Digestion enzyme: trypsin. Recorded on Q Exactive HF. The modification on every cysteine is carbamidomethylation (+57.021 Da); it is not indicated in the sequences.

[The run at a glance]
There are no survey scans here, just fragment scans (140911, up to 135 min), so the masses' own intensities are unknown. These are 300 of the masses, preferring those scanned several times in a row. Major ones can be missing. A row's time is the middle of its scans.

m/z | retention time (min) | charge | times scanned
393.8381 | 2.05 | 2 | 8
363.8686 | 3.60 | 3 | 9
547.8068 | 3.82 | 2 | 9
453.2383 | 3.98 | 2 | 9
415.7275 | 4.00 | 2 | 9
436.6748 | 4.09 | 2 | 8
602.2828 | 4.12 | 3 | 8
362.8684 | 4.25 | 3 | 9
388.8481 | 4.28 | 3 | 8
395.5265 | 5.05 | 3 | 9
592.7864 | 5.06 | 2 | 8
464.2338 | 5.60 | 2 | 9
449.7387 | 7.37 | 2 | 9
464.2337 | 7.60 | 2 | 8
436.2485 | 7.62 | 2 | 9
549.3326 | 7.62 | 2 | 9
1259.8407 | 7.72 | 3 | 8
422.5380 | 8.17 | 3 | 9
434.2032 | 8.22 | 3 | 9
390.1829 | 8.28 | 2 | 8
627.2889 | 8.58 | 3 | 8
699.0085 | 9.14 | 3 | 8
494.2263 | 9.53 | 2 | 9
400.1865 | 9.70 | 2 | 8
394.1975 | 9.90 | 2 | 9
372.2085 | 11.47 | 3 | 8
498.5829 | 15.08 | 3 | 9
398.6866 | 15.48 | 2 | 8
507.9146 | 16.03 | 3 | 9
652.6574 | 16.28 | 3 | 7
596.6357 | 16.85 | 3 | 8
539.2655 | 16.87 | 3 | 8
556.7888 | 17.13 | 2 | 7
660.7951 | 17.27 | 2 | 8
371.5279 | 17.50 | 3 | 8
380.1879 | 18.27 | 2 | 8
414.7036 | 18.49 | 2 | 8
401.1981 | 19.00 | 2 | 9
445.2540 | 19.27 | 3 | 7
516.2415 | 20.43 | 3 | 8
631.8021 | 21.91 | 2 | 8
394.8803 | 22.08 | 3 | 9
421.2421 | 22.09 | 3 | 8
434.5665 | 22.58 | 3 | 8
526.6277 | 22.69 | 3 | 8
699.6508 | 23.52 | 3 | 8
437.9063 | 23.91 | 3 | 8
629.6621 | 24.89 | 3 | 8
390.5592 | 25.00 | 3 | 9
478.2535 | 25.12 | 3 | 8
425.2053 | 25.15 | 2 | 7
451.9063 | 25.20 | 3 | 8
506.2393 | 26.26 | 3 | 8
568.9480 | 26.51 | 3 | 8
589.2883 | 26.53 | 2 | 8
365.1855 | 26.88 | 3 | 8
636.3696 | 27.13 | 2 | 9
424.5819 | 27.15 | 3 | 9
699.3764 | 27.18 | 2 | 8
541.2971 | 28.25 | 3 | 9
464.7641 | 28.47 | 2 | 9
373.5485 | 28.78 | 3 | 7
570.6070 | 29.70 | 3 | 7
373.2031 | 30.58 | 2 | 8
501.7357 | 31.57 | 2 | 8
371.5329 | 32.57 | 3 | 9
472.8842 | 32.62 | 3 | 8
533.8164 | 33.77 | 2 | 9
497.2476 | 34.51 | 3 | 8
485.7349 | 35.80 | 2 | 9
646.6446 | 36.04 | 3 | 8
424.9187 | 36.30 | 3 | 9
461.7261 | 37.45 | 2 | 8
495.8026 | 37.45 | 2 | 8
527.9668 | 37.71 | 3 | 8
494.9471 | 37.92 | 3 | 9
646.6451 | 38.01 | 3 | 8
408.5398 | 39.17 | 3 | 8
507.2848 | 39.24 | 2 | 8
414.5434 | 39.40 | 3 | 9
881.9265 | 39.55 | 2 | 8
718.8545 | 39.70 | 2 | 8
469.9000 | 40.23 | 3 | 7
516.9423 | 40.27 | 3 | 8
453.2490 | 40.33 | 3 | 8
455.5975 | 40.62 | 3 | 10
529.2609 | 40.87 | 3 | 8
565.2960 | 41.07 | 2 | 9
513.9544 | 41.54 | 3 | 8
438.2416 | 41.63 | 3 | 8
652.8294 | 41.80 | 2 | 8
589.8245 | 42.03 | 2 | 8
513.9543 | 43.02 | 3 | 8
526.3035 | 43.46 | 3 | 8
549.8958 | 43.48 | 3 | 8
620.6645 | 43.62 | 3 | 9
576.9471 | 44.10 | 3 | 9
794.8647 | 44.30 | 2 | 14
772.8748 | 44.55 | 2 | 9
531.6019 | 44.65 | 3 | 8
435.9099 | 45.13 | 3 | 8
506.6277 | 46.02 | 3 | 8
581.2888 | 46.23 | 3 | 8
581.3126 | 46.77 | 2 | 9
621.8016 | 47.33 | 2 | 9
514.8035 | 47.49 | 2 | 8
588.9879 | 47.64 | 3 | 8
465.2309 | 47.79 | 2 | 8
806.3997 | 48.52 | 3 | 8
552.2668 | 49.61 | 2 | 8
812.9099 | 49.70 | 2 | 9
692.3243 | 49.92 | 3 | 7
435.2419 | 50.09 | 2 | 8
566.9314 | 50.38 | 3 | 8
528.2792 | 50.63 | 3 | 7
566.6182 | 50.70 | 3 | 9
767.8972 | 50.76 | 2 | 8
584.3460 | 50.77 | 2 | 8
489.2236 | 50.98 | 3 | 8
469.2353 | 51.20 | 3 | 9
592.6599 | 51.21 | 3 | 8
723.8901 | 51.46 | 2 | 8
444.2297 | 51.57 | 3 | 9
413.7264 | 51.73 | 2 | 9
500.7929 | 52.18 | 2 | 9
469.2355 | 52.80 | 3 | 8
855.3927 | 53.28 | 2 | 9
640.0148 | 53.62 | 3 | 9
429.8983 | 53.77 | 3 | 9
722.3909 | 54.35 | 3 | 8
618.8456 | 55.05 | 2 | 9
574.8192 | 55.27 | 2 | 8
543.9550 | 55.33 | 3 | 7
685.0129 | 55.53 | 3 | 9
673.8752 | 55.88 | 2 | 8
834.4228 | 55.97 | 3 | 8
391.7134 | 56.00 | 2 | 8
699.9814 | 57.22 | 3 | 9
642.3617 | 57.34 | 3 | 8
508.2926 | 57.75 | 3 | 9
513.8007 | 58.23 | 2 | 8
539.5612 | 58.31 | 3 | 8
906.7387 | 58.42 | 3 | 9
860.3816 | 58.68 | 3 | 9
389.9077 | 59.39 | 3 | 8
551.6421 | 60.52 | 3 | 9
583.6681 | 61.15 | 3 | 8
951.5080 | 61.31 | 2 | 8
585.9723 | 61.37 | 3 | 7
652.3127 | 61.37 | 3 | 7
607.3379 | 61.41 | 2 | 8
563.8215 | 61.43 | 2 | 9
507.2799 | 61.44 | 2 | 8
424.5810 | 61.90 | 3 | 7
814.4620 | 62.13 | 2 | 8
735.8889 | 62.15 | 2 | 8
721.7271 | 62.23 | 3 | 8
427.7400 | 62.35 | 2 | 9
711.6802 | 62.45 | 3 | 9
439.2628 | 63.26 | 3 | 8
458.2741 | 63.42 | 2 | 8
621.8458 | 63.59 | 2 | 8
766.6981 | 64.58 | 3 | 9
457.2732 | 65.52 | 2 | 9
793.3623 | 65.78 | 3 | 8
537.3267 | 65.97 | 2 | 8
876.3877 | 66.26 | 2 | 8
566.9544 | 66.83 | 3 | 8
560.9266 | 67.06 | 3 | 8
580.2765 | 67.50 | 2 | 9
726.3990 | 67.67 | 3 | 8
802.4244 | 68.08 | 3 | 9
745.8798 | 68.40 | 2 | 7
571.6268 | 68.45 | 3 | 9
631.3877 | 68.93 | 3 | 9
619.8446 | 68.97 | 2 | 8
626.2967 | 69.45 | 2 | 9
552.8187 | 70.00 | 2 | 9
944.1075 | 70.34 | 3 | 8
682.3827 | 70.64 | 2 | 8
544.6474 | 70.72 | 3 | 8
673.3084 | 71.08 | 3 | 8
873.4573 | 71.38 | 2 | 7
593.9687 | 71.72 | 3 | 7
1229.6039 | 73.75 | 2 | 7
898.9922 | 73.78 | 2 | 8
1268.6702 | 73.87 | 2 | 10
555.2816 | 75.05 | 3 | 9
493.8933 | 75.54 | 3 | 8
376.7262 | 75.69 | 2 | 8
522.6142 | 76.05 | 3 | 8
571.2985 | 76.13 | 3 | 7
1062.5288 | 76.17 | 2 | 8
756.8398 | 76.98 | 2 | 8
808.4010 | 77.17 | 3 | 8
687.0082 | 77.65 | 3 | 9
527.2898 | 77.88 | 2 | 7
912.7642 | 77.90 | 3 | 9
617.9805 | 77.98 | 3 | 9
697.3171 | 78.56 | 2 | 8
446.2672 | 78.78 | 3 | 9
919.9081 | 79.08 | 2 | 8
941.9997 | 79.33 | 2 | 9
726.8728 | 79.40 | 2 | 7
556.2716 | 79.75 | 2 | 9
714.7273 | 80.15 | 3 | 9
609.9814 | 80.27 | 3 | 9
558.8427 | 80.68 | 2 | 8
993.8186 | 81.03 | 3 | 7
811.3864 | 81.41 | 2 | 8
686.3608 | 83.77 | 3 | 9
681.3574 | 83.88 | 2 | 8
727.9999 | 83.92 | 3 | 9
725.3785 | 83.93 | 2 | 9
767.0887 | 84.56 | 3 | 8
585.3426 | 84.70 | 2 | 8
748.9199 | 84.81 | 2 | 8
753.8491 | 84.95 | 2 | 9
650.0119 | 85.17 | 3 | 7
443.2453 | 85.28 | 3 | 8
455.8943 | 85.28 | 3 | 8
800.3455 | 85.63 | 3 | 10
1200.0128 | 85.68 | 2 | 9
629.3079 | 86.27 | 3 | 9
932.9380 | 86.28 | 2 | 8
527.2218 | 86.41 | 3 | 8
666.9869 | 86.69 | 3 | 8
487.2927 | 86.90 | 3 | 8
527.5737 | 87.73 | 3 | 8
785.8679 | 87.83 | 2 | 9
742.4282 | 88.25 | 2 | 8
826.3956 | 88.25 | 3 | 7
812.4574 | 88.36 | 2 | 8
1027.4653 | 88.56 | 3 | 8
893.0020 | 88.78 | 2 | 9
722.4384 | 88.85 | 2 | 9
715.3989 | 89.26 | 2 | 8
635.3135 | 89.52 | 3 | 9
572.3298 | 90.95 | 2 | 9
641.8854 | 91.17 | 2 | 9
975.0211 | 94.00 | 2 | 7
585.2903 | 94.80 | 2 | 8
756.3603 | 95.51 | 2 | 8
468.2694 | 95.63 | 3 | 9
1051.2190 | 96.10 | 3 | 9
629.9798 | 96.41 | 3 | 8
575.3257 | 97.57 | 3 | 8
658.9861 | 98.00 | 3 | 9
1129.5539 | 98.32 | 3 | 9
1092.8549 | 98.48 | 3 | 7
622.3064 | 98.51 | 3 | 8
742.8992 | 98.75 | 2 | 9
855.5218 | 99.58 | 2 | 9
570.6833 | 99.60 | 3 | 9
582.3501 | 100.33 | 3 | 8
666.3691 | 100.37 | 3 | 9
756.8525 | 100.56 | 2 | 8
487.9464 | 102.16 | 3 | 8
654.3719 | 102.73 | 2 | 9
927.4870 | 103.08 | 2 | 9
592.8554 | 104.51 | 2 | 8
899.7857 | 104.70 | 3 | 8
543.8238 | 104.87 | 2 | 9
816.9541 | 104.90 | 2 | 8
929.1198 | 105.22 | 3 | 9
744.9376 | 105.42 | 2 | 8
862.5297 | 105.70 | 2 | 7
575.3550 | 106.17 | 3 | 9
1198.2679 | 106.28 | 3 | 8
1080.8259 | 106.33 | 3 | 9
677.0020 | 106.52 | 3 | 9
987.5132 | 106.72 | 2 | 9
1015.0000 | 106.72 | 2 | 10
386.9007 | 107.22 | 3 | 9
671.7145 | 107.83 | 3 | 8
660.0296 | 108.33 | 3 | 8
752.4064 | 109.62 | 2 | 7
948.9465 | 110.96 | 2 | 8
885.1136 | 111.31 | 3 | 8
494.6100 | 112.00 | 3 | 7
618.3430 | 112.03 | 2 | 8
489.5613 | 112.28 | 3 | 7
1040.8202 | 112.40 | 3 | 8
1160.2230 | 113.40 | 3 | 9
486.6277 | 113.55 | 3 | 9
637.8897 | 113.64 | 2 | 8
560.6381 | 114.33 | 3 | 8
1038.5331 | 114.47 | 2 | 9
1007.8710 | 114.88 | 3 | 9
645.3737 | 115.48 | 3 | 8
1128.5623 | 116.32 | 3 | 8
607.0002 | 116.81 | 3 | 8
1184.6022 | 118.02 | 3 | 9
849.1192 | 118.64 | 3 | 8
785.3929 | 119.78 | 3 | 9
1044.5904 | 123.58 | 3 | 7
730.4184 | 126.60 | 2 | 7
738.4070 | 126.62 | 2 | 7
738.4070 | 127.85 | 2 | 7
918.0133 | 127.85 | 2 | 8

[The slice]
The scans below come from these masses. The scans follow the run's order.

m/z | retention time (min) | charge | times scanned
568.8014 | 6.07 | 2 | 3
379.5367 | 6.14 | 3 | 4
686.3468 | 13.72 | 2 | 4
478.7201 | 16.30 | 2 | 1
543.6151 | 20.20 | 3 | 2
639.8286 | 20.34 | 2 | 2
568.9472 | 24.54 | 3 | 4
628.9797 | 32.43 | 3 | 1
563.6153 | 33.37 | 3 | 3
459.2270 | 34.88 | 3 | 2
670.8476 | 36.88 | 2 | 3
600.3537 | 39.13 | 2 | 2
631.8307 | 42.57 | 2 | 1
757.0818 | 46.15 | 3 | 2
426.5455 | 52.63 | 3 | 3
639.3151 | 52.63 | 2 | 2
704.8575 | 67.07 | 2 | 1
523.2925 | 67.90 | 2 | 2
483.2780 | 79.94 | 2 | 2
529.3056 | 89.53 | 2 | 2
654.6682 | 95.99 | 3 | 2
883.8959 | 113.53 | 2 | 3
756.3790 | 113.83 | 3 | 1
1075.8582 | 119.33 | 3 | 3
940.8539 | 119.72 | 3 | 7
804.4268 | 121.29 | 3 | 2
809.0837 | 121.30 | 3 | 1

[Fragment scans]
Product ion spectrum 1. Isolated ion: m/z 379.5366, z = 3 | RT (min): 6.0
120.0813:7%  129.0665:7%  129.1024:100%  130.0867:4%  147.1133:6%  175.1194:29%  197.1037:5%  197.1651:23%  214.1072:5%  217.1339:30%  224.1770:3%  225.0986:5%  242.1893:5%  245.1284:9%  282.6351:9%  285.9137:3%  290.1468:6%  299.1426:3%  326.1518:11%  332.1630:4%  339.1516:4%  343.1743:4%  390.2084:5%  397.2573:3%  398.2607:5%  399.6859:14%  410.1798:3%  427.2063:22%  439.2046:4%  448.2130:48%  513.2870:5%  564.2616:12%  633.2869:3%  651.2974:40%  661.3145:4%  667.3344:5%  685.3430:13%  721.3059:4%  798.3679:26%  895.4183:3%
Likeliest peptide: KIPFSHHDR
Confidence in the match: 0.99
Explained peaks: 175.1194 = y1+, 290.1468 = y2+, 427.2063 = y3+, 214.1072 = y3++, 564.2616 = y4+, 282.6351 = y4++, 651.2974 = y5+, 326.1518 = y5++, 798.3679 = y6+, 399.6859 = y6++, 895.4183 = y7+, 448.2130 = y7++, 299.1426 = y7+++, 242.1893 = b2+, 410.1798 = y3-NH3+, 633.2869 = y5-H2O+, 439.2046 = y7-H2O++, 224.1770 = b2-H2O+, 197.1037 = internal SH-CO, 217.1339 = internal PF-CO, 225.0986 = internal SH, 245.1284 = internal PF, 332.1630 = internal PFS, 721.3059 = internal PFSHHD, 120.0813 = imm. F

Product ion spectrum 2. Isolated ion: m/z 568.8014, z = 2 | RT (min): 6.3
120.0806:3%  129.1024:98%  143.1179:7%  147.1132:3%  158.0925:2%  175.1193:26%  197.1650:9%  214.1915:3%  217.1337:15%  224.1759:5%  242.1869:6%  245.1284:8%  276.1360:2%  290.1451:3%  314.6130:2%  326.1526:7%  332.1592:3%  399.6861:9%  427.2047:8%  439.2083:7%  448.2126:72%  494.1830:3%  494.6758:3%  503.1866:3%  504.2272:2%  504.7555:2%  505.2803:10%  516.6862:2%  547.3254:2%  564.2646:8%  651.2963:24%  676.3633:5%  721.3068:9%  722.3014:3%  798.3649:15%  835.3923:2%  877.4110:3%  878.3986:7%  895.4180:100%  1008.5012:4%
Same neutral mass as scan 1, at another charge and at about the same time. The peaks in common include scan 1's y3+, y4+, y5+, y5++, y6+, y6++, y7+ and y7++.
Likeliest peptide: KIPFSHHDR
Confidence in the match: 0.99
Explained peaks: 175.1193 = y1+, 290.1451 = y2+, 427.2047 = y3+, 564.2646 = y4+, 651.2963 = y5+, 326.1526 = y5++, 798.3649 = y6+, 399.6861 = y6++, 895.4180 = y7+, 448.2126 = y7++, 1008.5012 = y8+, 504.7555 = y8++, 242.1869 = b2+, 158.0925 = y1-NH3+, 877.4110 = y7-H2O+, 878.3986 = y7-NH3+, 439.2083 = y7-H2O++, 224.1759 = b2-H2O+, 214.1915 = a2+, 217.1337 = internal PF-CO, 245.1284 = internal PF, 332.1592 = internal PFS, 721.3068 = internal PFSHHD, 120.0806 = imm. F

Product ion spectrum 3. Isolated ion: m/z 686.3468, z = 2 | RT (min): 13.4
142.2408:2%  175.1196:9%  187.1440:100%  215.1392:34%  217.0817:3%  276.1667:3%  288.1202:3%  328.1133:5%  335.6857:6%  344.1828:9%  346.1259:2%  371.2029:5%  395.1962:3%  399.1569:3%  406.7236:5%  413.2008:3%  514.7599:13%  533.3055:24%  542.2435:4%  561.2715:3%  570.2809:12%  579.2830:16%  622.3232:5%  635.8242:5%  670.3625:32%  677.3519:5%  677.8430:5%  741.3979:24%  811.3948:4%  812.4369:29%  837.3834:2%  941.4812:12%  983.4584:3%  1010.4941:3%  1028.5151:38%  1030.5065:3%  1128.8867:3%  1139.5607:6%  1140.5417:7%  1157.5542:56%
Likeliest peptide: TLESEAAHGTVTR
Confidence in the match: 0.70
Also possible: TIESEAAHGTVTR, 0.25
Explained peaks, assuming the first: 175.1196 = y1+, 276.1667 = y2+, 533.3055 = y5+, 670.3625 = y6+, 335.6857 = y6++, 741.3979 = y7+, 371.2029 = y7++, 812.4369 = y8+, 406.7236 = y8++, 941.4812 = y9+, 1028.5151 = y10+, 514.7599 = y10++, 1157.5542 = y11+, 579.2830 = y11++, 635.8242 = y12++, 215.1392 = b2+, 344.1828 = b3+, 1010.4941 = y10-H2O+, 1140.5417 = y11-NH3+, 570.2809 = y11-H2O++, 413.2008 = b4-H2O+, 542.2435 = b5-H2O+, 187.1440 = a2+, 677.8430 = p-NH3++, 217.0817 = internal ES, 288.1202 = internal SEA, 328.1133 = internal ESE-H2O, 346.1259 = internal ESE

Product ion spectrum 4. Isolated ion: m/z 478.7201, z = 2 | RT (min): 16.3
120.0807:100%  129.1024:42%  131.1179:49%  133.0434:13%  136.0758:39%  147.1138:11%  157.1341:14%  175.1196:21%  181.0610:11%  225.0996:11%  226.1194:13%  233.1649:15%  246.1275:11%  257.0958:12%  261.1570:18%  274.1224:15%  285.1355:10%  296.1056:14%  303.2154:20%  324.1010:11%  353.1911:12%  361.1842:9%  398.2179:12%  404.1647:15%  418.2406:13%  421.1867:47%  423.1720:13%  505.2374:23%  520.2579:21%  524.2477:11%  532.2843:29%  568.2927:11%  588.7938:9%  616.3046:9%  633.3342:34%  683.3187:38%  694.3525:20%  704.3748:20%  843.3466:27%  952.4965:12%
Likeliest peptide: LCYVCNK
Confidence in the match: 0.99
Explained peaks: 147.1138 = y1+, 261.1570 = y2+, 421.1867 = y3+, 520.2579 = y4+, 683.3187 = y5+, 843.3466 = y6+, 274.1224 = b2+, 129.1024 = y1-H2O+, 404.1647 = y3-NH3+, 246.1275 = a2+, 423.1720 = internal CYV, 133.0434 = imm. C(cam), 136.0758 = imm. Y

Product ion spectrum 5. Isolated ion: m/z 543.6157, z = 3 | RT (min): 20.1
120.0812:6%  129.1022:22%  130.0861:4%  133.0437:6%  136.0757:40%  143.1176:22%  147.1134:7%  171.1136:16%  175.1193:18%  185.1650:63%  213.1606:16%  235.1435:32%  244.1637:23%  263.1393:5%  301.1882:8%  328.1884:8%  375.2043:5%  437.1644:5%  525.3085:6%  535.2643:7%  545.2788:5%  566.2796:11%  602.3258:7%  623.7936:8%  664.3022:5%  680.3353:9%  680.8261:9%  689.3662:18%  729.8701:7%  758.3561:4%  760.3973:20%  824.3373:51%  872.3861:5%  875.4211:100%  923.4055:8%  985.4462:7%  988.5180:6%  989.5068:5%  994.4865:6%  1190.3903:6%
Likeliest peptide: GLVLDHGGRHPDMPK
Confidence in the match: 0.99
Explained peaks: 147.1134 = y1+, 244.1637 = y2+, 375.2043 = y3+, 994.4865 = y9+, 566.2796 = y10++, 623.7936 = y11++, 680.3353 = y12++, 729.8701 = y13++, 171.1136 = b2+, 129.1022 = y1-H2O+, 130.0861 = y1-NH3+, 143.1176 = a2+

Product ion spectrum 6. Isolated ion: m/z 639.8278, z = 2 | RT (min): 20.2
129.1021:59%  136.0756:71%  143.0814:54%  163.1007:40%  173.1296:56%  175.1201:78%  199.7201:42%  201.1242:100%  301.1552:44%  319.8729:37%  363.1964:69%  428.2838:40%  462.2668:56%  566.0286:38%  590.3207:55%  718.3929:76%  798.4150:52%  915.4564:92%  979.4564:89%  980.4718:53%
Likeliest peptide: ISVNM[+15.9949]QQVTSR
Confidence in the match: 0.99
Explained peaks: 175.1201 = y1+, 363.1964 = y3+, 462.2668 = y4+, 590.3207 = y5+, 718.3929 = y6+, 979.4564 = y8+, 201.1242 = b2+, 173.1296 = a2+

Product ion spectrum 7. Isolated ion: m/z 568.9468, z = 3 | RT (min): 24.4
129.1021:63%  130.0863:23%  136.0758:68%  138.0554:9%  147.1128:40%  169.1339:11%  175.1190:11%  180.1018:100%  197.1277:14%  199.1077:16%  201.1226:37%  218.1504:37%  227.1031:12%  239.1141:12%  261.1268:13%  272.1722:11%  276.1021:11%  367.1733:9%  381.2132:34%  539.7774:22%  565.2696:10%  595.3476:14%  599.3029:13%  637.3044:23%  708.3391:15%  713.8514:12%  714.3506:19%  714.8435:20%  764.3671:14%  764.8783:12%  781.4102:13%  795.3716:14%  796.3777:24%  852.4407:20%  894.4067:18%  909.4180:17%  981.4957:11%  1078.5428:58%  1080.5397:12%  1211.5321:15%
Likeliest peptide: no peptide assigned

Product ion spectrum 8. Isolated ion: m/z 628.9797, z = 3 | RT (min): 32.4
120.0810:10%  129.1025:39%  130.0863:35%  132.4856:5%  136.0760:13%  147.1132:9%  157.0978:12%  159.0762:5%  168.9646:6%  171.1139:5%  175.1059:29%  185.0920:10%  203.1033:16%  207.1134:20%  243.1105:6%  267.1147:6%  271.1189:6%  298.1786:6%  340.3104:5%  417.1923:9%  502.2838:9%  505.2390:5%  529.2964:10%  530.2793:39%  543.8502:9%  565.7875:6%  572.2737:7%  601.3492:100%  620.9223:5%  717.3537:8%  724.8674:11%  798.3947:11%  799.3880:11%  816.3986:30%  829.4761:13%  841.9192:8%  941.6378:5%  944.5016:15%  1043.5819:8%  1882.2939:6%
Likeliest peptide: unknown

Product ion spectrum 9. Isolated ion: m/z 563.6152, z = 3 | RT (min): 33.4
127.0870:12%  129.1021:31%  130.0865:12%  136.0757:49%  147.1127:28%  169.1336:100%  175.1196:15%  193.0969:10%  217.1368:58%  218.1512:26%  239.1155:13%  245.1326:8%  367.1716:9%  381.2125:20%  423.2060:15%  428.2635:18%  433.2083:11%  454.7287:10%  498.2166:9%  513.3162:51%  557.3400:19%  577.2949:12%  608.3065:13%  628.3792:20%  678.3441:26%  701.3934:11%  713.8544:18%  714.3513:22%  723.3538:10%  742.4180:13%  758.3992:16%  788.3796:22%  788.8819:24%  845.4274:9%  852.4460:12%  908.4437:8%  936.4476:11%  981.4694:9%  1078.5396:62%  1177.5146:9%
Likeliest peptide: unidentified

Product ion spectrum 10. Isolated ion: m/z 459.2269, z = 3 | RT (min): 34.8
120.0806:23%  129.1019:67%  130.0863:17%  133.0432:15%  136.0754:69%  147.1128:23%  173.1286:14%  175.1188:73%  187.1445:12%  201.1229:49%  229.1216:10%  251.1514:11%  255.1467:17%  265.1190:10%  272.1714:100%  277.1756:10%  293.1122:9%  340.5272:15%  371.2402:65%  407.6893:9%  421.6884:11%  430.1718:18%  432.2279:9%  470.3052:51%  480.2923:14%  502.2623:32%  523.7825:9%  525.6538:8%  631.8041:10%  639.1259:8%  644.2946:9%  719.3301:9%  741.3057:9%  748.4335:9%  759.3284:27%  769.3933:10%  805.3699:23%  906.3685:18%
Likeliest peptide: YEHLTDM[+15.9949]VVPR
Confidence in the match: 0.99
Explained peaks: 175.1188 = y1+, 272.1714 = y2+, 371.2402 = y3+, 470.3052 = y4+, 293.1122 = b2+, 430.1718 = b3+, 644.2946 = b5+, 759.3284 = b6+, 906.3685 = b7+, 255.1467 = y2-NH3+, 265.1190 = a2+, 251.1514 = internal HL, 136.0754 = imm. Y

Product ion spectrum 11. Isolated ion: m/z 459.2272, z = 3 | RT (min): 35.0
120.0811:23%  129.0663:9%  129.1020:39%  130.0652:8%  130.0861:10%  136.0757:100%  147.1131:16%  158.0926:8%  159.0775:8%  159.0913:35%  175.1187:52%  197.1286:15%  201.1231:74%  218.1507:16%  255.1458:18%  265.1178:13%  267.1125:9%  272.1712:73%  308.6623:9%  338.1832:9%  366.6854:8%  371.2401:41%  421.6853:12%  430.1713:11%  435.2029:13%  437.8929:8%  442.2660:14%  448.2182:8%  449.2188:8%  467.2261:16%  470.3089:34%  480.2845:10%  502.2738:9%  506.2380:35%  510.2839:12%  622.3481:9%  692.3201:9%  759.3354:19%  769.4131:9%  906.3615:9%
Same precursor as scan 10 and at about the same time. Shared peaks include scan 10's b3+, b6+, b7+, y1+, y2+, y3+ and y4+.
Likeliest peptide: YEHLTDM[+15.9949]VVPR
Confidence in the match: 0.99
Explained peaks: 175.1187 = y1+, 272.1712 = y2+, 371.2401 = y3+, 470.3089 = y4+, 366.6854 = y6++, 430.1713 = b3+, 759.3354 = b6+, 906.3615 = b7+, 158.0926 = y1-NH3+, 255.1458 = y2-NH3+, 265.1178 = a2+, 437.8929 = p-CH4SO+++, 197.1286 = internal VP, 467.2261 = internal HLTD, 136.0757 = imm. Y

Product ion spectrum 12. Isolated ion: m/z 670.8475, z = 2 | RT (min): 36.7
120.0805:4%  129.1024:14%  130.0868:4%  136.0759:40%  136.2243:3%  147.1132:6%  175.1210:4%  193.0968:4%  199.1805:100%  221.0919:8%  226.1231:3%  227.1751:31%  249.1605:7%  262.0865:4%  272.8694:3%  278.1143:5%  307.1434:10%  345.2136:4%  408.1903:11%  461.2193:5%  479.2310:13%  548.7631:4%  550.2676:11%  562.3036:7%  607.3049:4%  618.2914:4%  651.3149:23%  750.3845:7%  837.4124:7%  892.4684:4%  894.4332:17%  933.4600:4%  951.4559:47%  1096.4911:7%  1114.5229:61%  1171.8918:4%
Likeliest peptide: IIYGGSVTAATCK
Confidence in the match: 0.99
Explained peaks: 147.1132 = y1+, 307.1434 = y2+, 408.1903 = y3+, 479.2310 = y4+, 550.2676 = y5+, 651.3149 = y6+, 750.3845 = y7+, 837.4124 = y8+, 894.4332 = y9+, 951.4559 = y10+, 1114.5229 = y11+, 227.1751 = b2+, 129.1024 = y1-H2O+, 130.0868 = y1-NH3+, 461.2193 = y4-H2O+, 933.4600 = y10-H2O+, 548.7631 = y11-H2O++, 199.1805 = a2+, 193.0968 = internal YG-CO, 221.0919 = internal YG, 262.0865 = internal TC, 278.1143 = internal YGG, 136.0759 = imm. Y

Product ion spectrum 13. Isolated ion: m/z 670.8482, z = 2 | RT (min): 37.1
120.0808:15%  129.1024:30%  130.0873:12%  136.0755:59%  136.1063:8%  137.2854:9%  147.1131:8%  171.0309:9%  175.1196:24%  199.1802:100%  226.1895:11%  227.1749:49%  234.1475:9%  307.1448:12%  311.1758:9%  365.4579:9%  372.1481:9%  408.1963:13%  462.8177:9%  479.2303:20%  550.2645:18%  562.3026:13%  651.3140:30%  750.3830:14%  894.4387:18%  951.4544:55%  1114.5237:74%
The same precursor as scan 12 and at about the same time. Shared peaks include scan 12's y3+, y4+, y5+, y6+, y7+, y9+, y10+ and y11+.
Likeliest peptide: IIYGGSVTAATCK
Confidence in the match: 0.99
Explained peaks: 147.1131 = y1+, 307.1448 = y2+, 408.1963 = y3+, 479.2303 = y4+, 550.2645 = y5+, 651.3140 = y6+, 750.3830 = y7+, 894.4387 = y9+, 951.4544 = y10+, 1114.5237 = y11+, 227.1749 = b2+, 129.1024 = y1-H2O+, 130.0873 = y1-NH3+, 199.1802 = a2+, 136.0755 = imm. Y

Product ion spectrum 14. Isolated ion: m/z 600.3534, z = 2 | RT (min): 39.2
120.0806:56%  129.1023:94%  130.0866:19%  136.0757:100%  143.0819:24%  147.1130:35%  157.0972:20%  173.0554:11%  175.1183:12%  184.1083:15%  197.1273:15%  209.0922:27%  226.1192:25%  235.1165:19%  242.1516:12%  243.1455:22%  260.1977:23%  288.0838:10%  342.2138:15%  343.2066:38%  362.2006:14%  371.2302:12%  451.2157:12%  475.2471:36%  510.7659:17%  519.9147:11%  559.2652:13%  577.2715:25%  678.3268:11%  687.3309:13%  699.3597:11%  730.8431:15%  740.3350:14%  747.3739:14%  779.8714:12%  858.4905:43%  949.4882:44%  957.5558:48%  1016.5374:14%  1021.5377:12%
Likeliest peptide: NKVEQLVELK
Confidence in the match: 0.90
Explained peaks: 147.1130 = y1+, 260.1977 = y2+, 858.4905 = y7+, 957.5558 = y8+, 243.1455 = b2+, 342.2138 = b3+, 129.1023 = y1-H2O+, 130.0866 = y1-NH3+, 371.2302 = y3-H2O+, 226.1192 = b2-NH3+

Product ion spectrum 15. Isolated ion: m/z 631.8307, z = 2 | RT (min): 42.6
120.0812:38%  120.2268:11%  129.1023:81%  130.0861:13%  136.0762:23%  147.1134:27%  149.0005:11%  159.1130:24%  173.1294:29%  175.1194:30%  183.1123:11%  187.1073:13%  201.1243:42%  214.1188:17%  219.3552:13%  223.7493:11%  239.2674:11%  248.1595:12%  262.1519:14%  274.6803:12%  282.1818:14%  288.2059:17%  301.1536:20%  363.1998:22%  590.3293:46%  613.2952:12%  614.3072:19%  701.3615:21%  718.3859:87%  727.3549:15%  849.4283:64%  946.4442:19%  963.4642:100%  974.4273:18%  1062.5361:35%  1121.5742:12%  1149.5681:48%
Relative to scan 6, this peptide measures about 15.99 Da lighter. The peaks in common include that scan's b2+, y1+, y3+, y5+ and y6+. Moved by the same mass: scan 6's y8+ to 963.4642.
Likeliest peptide: ISVNMQQVTSR
Confidence in the match: 0.99
Explained peaks: 175.1194 = y1+, 262.1519 = y2+, 363.1998 = y3+, 590.3293 = y5+, 718.3859 = y6+, 849.4283 = y7+, 963.4642 = y8+, 1062.5361 = y9+, 1149.5681 = y10+, 201.1243 = b2+, 701.3615 = y6-NH3+, 946.4442 = y8-NH3+, 183.1123 = b2-H2O+, 282.1818 = b3-H2O+, 173.1294 = a2+, 159.1130 = internal SV-CO, 187.1073 = internal SV, 214.1188 = internal VN, 301.1536 = internal SVN

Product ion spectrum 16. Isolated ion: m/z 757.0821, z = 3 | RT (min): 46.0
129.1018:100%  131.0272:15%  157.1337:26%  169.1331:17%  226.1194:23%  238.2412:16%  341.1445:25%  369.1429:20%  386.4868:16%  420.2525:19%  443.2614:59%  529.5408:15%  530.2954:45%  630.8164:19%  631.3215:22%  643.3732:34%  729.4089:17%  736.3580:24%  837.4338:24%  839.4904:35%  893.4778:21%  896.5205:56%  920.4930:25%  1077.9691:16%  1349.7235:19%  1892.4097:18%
Likeliest peptide: ALKVNAGHEPGADLGPVISPQAK
Confidence in the match: 0.90
Explained peaks: 443.2614 = y4+, 530.2954 = y5+, 643.3732 = y6+, 839.4904 = y8+, 420.2525 = y8++, 896.5205 = y9+, 1349.7235 = y14+, 920.4930 = b9+, 630.8164 = b13++, 129.1018 = y1-H2O+, 157.1337 = a2+, 226.1194 = internal PQ, 341.1445 = internal PGAD, 631.3215 = b13++ M+1

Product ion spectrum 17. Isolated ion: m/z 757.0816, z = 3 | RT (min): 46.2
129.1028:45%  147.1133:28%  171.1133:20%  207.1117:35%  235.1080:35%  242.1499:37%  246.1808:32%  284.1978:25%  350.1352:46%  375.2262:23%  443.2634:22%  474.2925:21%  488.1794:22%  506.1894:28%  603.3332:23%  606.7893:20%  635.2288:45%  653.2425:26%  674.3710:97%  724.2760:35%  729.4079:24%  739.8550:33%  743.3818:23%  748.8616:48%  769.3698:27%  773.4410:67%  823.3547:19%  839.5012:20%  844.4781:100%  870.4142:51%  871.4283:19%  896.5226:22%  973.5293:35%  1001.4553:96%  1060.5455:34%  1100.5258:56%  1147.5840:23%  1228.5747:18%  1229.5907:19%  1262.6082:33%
Same precursor as scan 16 and at about the same time. Recurring here: scan 16's y4+, y8+ and y9+.
Likeliest peptide: ALKVNAGHEPGADLGPVISPQAK
Confidence in the match: 0.60
Explained peaks: 147.1133 = y1+, 443.2634 = y4+, 839.5012 = y8+, 896.5226 = y9+, 129.1028 = y1-H2O+, 773.4410 = b8-H2O+

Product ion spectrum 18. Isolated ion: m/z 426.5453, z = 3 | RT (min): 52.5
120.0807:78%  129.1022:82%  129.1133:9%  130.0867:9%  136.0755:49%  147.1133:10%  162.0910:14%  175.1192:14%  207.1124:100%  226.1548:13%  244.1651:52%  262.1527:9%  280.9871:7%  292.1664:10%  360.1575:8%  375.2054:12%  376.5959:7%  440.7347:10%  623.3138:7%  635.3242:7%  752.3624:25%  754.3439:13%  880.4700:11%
Likeliest peptide: SFYKEFTMPK
Confidence in the match: 0.99
Explained peaks: 147.1133 = y1+, 244.1651 = y2+, 375.2054 = y3+, 623.3138 = y5+, 752.3624 = y6+, 880.4700 = y7+, 440.7347 = y7++, 129.1022 = y1-H2O+, 130.0867 = y1-NH3+, 226.1548 = y2-H2O+, 207.1124 = a2+, 292.1664 = internal YK, 120.0807 = imm. F, 136.0755 = imm. Y

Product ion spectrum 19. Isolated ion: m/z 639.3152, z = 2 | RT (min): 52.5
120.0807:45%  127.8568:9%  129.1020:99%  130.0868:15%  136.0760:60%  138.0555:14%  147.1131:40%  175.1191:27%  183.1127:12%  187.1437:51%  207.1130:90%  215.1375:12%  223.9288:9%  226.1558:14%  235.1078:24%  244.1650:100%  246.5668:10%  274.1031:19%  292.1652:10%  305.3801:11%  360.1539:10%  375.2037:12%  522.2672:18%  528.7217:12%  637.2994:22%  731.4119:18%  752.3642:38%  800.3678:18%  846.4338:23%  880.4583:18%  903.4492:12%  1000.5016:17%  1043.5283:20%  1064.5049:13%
The same neutral mass as scan 18, at another charge and at about the same time. The peaks in common include scan 18's y1+, y2+, y3+, y6+ and y7+.
Likeliest peptide: SFYKEFTMPK
Confidence in the match: 0.99
Explained peaks: 147.1131 = y1+, 244.1650 = y2+, 375.2037 = y3+, 752.3642 = y6+, 880.4583 = y7+, 1043.5283 = y8+, 522.2672 = y8++, 235.1078 = b2+, 129.1020 = y1-H2O+, 130.0868 = y1-NH3+, 226.1558 = y2-H2O+, 637.2994 = b5-H2O+, 207.1130 = a2+, 292.1652 = internal YK, 120.0807 = imm. F, 136.0760 = imm. Y

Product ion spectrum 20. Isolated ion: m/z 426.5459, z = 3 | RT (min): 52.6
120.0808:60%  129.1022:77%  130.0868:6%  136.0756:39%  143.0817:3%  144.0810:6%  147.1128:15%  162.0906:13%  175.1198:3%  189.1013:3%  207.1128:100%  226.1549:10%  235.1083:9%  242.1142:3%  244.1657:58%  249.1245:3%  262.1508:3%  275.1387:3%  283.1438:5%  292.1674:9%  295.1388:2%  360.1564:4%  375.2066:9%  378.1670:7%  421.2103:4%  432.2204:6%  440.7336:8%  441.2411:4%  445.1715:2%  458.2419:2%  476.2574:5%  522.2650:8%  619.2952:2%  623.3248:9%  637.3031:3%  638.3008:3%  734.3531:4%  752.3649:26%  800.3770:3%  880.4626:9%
Same neutral mass as scan 19, at another charge and at about the same time. Shared peaks include scan 19's b2+, y1+, y2+, y3+, y6+, y7+ and y8++.
Likeliest peptide: SFYKEFTMPK
Confidence in the match: 0.99
Explained peaks: 147.1128 = y1+, 244.1657 = y2+, 375.2066 = y3+, 476.2574 = y4+, 623.3248 = y5+, 752.3649 = y6+, 880.4626 = y7+, 440.7336 = y7++, 522.2650 = y8++, 235.1083 = b2+, 129.1022 = y1-H2O+, 130.0868 = y1-NH3+, 226.1549 = y2-H2O+, 458.2419 = y4-H2O+, 734.3531 = y6-H2O+, 432.2204 = y7-NH3++, 637.3031 = b5-H2O+, 207.1128 = a2+, 249.1245 = internal FT, 292.1674 = internal YK, 360.1564 = internal EFT-H2O, 378.1670 = internal EFT, 421.2103 = internal YKE, 120.0808 = imm. F, 136.0756 = imm. Y

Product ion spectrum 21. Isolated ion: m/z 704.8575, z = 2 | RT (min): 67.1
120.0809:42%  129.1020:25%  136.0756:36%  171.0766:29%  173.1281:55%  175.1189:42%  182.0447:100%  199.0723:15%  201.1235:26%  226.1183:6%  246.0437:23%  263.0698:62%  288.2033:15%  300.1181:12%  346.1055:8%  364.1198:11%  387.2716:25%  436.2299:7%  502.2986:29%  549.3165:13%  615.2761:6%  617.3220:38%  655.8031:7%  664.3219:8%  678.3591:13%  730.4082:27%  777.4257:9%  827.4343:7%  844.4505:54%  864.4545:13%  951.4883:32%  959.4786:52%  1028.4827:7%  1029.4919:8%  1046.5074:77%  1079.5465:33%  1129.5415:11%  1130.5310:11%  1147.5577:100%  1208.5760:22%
Likeliest peptide: SLEGASSVELFNR
Confidence in the match: 0.99
Explained peaks: 175.1189 = y1+, 436.2299 = y3+, 549.3165 = y4+, 678.3591 = y5+, 777.4257 = y6+, 864.4545 = y7+, 951.4883 = y8+, 1079.5465 = y10+, 201.1235 = b2+, 173.1281 = a2+, 120.0809 = imm. F

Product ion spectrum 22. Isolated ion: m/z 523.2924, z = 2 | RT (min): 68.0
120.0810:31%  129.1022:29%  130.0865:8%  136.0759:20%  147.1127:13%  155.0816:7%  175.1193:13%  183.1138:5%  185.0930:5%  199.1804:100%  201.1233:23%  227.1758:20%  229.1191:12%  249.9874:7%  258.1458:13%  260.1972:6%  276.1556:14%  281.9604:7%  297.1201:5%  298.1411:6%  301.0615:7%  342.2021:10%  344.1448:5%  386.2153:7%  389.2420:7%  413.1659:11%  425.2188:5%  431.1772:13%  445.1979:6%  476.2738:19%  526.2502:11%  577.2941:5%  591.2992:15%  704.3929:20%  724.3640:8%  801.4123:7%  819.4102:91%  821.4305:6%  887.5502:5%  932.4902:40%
Likeliest peptide: ILDIDSLEK
Confidence in the match: 0.99
Explained peaks: 147.1127 = y1+, 276.1556 = y2+, 389.2420 = y3+, 476.2738 = y4+, 591.2992 = y5+, 819.4102 = y7+, 932.4902 = y8+, 227.1758 = b2+, 342.2021 = b3+, 129.1022 = y1-H2O+, 130.0865 = y1-NH3+, 258.1458 = y2-H2O+, 199.1804 = a2+, 183.1138 = internal SL-H2O, 201.1233 = internal SL, 229.1191 = internal LD, 344.1448 = internal DID, 431.1772 = internal DIDS

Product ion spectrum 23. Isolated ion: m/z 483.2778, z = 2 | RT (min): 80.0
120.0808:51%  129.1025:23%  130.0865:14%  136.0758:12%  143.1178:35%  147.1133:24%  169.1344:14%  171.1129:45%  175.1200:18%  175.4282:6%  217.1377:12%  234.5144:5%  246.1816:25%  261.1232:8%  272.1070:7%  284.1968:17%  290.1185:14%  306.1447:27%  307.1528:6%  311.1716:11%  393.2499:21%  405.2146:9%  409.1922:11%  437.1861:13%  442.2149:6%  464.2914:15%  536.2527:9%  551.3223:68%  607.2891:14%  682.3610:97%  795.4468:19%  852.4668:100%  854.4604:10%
Likeliest peptide: LGLMSAFVK
Confidence in the match: 0.99
Explained peaks: 147.1133 = y1+, 246.1816 = y2+, 393.2499 = y3+, 464.2914 = y4+, 551.3223 = y5+, 682.3610 = y6+, 795.4468 = y7+, 852.4668 = y8+, 171.1129 = b2+, 284.1968 = b3+, 129.1025 = y1-H2O+, 130.0865 = y1-NH3+, 143.1178 = a2+, 272.1070 = internal MSA-H2O, 290.1185 = internal MSA, 306.1447 = internal SAF, 405.2146 = internal SAFV, 437.1861 = internal MSAF, 120.0808 = imm. F

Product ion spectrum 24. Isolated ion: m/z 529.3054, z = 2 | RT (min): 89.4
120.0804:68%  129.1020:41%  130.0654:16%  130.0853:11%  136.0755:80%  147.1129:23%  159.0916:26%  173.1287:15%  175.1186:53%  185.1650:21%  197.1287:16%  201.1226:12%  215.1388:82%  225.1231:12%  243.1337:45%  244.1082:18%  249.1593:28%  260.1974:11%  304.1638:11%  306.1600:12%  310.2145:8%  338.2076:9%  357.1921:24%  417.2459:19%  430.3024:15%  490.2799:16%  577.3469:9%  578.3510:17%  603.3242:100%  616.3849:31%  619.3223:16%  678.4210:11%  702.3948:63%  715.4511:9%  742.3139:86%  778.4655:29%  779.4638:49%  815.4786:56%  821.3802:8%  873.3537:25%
Likeliest peptide: ELLVWIER
Confidence in the match: 0.98
Explained peaks: 175.1186 = y1+, 304.1638 = y2+, 417.2459 = y3+, 603.3242 = y4+, 702.3948 = y5+, 815.4786 = y6+, 243.1337 = b2+, 225.1231 = b2-H2O+, 338.2076 = b3-H2O+, 215.1388 = a2+, 159.0916 = imm. W

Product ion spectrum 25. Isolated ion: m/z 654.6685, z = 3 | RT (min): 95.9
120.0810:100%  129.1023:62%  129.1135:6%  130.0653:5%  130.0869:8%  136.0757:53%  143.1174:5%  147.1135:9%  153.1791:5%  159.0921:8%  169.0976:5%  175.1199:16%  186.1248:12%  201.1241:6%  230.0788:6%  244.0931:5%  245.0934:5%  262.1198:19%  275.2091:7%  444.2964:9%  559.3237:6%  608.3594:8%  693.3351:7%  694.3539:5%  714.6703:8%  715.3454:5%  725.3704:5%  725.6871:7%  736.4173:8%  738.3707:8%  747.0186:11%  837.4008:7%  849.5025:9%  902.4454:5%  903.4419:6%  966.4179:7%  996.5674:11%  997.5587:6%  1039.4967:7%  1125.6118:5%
Likeliest peptide: GKFQDNFEFLQWFKK
Confidence in the match: 0.99
Explained peaks: 147.1135 = y1+, 275.2091 = y2+, 608.3594 = y4+, 736.4173 = y5+, 849.5025 = y6+, 996.5674 = y7+, 1125.6118 = y8+, 186.1248 = b2+, 837.4008 = b7+, 129.1023 = y1-H2O+, 130.0869 = y1-NH3+, 169.0976 = b2-NH3+, 230.0788 = internal DN, 244.0931 = internal QD, 262.1198 = internal NF, 120.0810 = imm. F, 159.0921 = imm. W

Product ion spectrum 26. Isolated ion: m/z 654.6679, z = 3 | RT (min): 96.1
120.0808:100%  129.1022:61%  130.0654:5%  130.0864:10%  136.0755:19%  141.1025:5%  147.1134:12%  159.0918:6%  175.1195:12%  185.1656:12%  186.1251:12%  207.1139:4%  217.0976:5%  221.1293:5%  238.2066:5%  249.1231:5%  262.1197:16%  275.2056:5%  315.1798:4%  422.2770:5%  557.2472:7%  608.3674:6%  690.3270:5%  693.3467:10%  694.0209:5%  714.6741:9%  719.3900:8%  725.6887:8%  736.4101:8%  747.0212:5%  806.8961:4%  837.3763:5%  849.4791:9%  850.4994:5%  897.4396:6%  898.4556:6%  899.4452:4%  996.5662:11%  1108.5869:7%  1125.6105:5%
The same precursor as scan 25 and at about the same time. Shared peaks include scan 25's b2+, y1+, y2+, y4+, y5+, y7+ and y8+.
Likeliest peptide: GKFQDNFEFLQWFKK
Confidence in the match: 0.99
Explained peaks: 147.1134 = y1+, 275.2056 = y2+, 422.2770 = y3+, 608.3674 = y4+, 736.4101 = y5+, 996.5662 = y7+, 1125.6105 = y8+, 186.1251 = b2+, 690.3270 = b6+, 837.3763 = b7+, 557.2472 = b9++, 129.1022 = y1-H2O+, 130.0864 = y1-NH3+, 719.3900 = y5-NH3+, 1108.5869 = y8-NH3+, 806.8961 = y12-NH3++, 315.1798 = b3-H2O+, 899.4452 = b14-H2O++, 262.1197 = internal NF, 120.0808 = imm. F, 159.0918 = imm. W

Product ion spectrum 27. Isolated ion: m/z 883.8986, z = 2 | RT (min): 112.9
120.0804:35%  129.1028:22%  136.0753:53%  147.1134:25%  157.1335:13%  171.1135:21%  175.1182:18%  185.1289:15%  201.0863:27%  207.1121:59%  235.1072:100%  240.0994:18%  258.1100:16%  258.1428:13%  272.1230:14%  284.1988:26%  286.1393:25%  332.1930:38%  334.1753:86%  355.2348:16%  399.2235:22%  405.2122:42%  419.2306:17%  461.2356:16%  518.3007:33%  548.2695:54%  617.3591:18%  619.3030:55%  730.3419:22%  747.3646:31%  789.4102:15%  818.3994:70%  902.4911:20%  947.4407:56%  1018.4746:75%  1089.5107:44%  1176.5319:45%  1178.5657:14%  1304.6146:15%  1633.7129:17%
Likeliest peptide: no reliable match

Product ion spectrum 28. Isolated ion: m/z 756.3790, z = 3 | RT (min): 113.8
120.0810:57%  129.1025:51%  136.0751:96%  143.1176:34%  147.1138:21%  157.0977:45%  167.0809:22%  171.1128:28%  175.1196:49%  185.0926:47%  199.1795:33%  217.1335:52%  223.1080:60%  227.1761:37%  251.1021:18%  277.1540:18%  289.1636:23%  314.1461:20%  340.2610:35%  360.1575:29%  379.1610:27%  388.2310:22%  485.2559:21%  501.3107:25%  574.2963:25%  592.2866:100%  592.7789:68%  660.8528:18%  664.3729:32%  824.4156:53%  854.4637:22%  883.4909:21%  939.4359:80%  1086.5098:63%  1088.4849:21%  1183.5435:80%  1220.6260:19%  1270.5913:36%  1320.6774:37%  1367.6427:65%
Likeliest peptide: FLQNAIGGVPSPFDCYLVNR
Confidence in the match: 0.99
Explained peaks: 175.1196 = y1+, 289.1636 = y2+, 388.2310 = y3+, 501.3107 = y4+, 664.3729 = y5+, 824.4156 = y6+, 939.4359 = y7+, 1086.5098 = y8+, 1183.5435 = y9+, 592.2866 = y9++, 1270.5913 = y10+, 1367.6427 = y11+, 574.2963 = b5+, 485.2559 = b4-H2O+, 129.1025 = internal GV-CO, 143.1176 = internal IG-CO, 157.0977 = internal GV, 167.0809 = internal PS-H2O, 171.1128 = internal IG, 185.0926 = internal PS, 277.1540 = internal YL, 314.1461 = internal QNA, 360.1575 = internal PFD, 120.0810 = imm. F, 136.0751 = imm. Y

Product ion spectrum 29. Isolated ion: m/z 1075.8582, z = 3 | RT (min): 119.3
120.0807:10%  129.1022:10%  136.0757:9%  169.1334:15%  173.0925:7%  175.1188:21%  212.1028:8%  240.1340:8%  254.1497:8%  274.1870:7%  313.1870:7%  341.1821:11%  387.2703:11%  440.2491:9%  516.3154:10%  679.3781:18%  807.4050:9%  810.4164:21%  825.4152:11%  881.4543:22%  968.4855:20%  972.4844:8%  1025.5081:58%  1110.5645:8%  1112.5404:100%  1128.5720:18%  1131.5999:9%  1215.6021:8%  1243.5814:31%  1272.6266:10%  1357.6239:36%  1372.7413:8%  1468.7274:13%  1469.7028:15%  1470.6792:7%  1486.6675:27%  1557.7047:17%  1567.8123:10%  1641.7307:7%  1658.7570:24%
Likeliest peptide: ESEYGRVYAVSGP[+15.9949]VVTAEAMSGSAMYELVR as its M+1 isotope
Confidence in the match: 0.75
Also possible: ESEYGRVYAVSGPVVTAEAM[+15.9949]SGSAMYELVR as its M+1 isotope, 0.10
Explained peaks, assuming the first: 175.1188 = y1+, 274.1870 = y2+, 387.2703 = y3+, 516.3154 = y4+, 679.3781 = y5+, 810.4164 = y6+, 881.4543 = y7+, 968.4855 = y8+, 1025.5081 = y9+, 1112.5404 = y10+, 1243.5814 = y11+, 173.0925 = internal TA, 136.0757 = imm. Y

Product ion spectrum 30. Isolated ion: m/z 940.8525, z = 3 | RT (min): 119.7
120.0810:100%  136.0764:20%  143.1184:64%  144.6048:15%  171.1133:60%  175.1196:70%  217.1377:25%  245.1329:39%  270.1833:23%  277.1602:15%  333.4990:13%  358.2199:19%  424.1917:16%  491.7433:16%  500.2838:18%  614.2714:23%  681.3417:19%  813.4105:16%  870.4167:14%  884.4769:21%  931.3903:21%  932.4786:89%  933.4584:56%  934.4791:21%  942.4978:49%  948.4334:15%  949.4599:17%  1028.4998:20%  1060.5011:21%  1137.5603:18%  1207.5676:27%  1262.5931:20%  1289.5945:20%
Likeliest peptide: no peptide assigned

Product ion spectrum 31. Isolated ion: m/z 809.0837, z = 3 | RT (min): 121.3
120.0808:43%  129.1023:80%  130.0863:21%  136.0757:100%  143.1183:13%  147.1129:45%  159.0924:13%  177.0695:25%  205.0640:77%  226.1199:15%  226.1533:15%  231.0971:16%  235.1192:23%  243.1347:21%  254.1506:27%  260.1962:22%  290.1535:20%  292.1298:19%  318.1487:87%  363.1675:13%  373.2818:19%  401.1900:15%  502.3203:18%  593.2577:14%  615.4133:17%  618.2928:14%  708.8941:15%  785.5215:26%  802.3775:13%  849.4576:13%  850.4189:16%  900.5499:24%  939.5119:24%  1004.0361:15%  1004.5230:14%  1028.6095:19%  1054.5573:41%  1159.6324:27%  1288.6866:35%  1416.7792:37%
Likeliest peptide: M[+15.9949]GLTEYQAVKEMQDGILELIK
Confidence in the match: 0.99
Explained peaks: 147.1129 = y1+, 260.1962 = y2+, 373.2818 = y3+, 502.3203 = y4+, 615.4133 = y5+, 785.5215 = y7+, 900.5499 = y8+, 1028.6095 = y9+, 1159.6324 = y10+, 1288.6866 = y11+, 1416.7792 = y12+, 708.8941 = y12++, 939.5119 = y16++, 1004.0361 = y17++, 1054.5573 = y18++, 205.0640 = b2+, 318.1487 = b3+, 129.1023 = y1-H2O+, 130.0863 = y1-NH3+, 849.4576 = y15-NH3++, 254.1506 = b3-CH4SO+, 401.1900 = b4-H2O+, 177.0695 = a2+, 290.1535 = a3+, 231.0971 = internal TE, 243.1347 = internal LE, 292.1298 = internal YQ, 363.1675 = internal YQA, 136.0757 = imm. Y

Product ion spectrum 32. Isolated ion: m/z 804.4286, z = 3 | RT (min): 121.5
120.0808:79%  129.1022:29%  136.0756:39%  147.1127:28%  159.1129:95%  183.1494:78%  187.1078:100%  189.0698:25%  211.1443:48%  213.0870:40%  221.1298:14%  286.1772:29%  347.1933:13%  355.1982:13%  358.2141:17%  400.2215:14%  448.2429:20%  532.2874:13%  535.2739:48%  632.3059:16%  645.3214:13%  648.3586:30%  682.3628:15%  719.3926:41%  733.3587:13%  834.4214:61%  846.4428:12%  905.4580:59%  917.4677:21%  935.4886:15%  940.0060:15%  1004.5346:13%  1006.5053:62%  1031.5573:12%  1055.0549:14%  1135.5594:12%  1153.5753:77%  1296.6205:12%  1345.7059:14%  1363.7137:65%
Likeliest peptide: MGLTEYQAVKEMQ[+0.9840]DGILELIK as its M+1 isotope
Confidence in the match: 0.15
Also possible: MGLTEYQ[+0.9840]AVKEMQDGILELIK as its M+1 isotope, 0.10; MGLTEYQAVKEMQDGILELIK as its M+2 isotope, 0.10
Explained peaks, assuming the first: 147.1127 = y1+, 940.0060 = y16++, 1004.5346 = y17++, 1055.0549 = y18++, 189.0698 = b2+, 129.1022 = y1-H2O+, 136.0756 = imm. Y

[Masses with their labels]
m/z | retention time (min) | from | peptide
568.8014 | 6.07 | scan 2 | KIPFSHHDR
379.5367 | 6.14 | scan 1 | KIPFSHHDR
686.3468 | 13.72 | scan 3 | TLESEAAHGTVTR (I or L uncertain)
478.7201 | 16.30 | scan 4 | LCYVCNK
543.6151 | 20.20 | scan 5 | GLVLDHGGRHPDMPK
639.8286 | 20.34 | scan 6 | ISVNM[+15.9949]QQVTSR
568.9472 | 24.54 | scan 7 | unknown
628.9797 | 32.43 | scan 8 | unknown
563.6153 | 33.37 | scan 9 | unknown
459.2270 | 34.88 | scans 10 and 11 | YEHLTDM[+15.9949]VVPR
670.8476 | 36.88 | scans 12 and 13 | IIYGGSVTAATCK
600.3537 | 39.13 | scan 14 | NKVEQLVELK
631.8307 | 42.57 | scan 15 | ISVNMQQVTSR
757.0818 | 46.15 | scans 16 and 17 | ALKVNAGHEPGADLGPVISPQAK
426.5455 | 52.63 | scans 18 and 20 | SFYKEFTMPK
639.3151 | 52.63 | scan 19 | SFYKEFTMPK
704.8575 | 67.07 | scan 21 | SLEGASSVELFNR
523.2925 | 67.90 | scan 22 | ILDIDSLEK
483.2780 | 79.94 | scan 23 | LGLMSAFVK
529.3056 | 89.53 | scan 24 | ELLVWIER
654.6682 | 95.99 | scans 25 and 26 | GKFQDNFEFLQWFKK
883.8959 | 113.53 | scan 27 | unknown
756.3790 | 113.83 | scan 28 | FLQNAIGGVPSPFDCYLVNR
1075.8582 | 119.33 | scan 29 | ESEYGRVYAVSGP[+15.9949]VVTAEAMSGSAMYELVR as its M+1 isotope (site uncertain)
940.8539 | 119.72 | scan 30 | unknown
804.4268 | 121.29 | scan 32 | MGLTEYQAVKEMQ[+0.9840]DGILELIK as its M+1 isotope (only a guess)
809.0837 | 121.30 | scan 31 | M[+15.9949]GLTEYQAVKEMQDGILELIK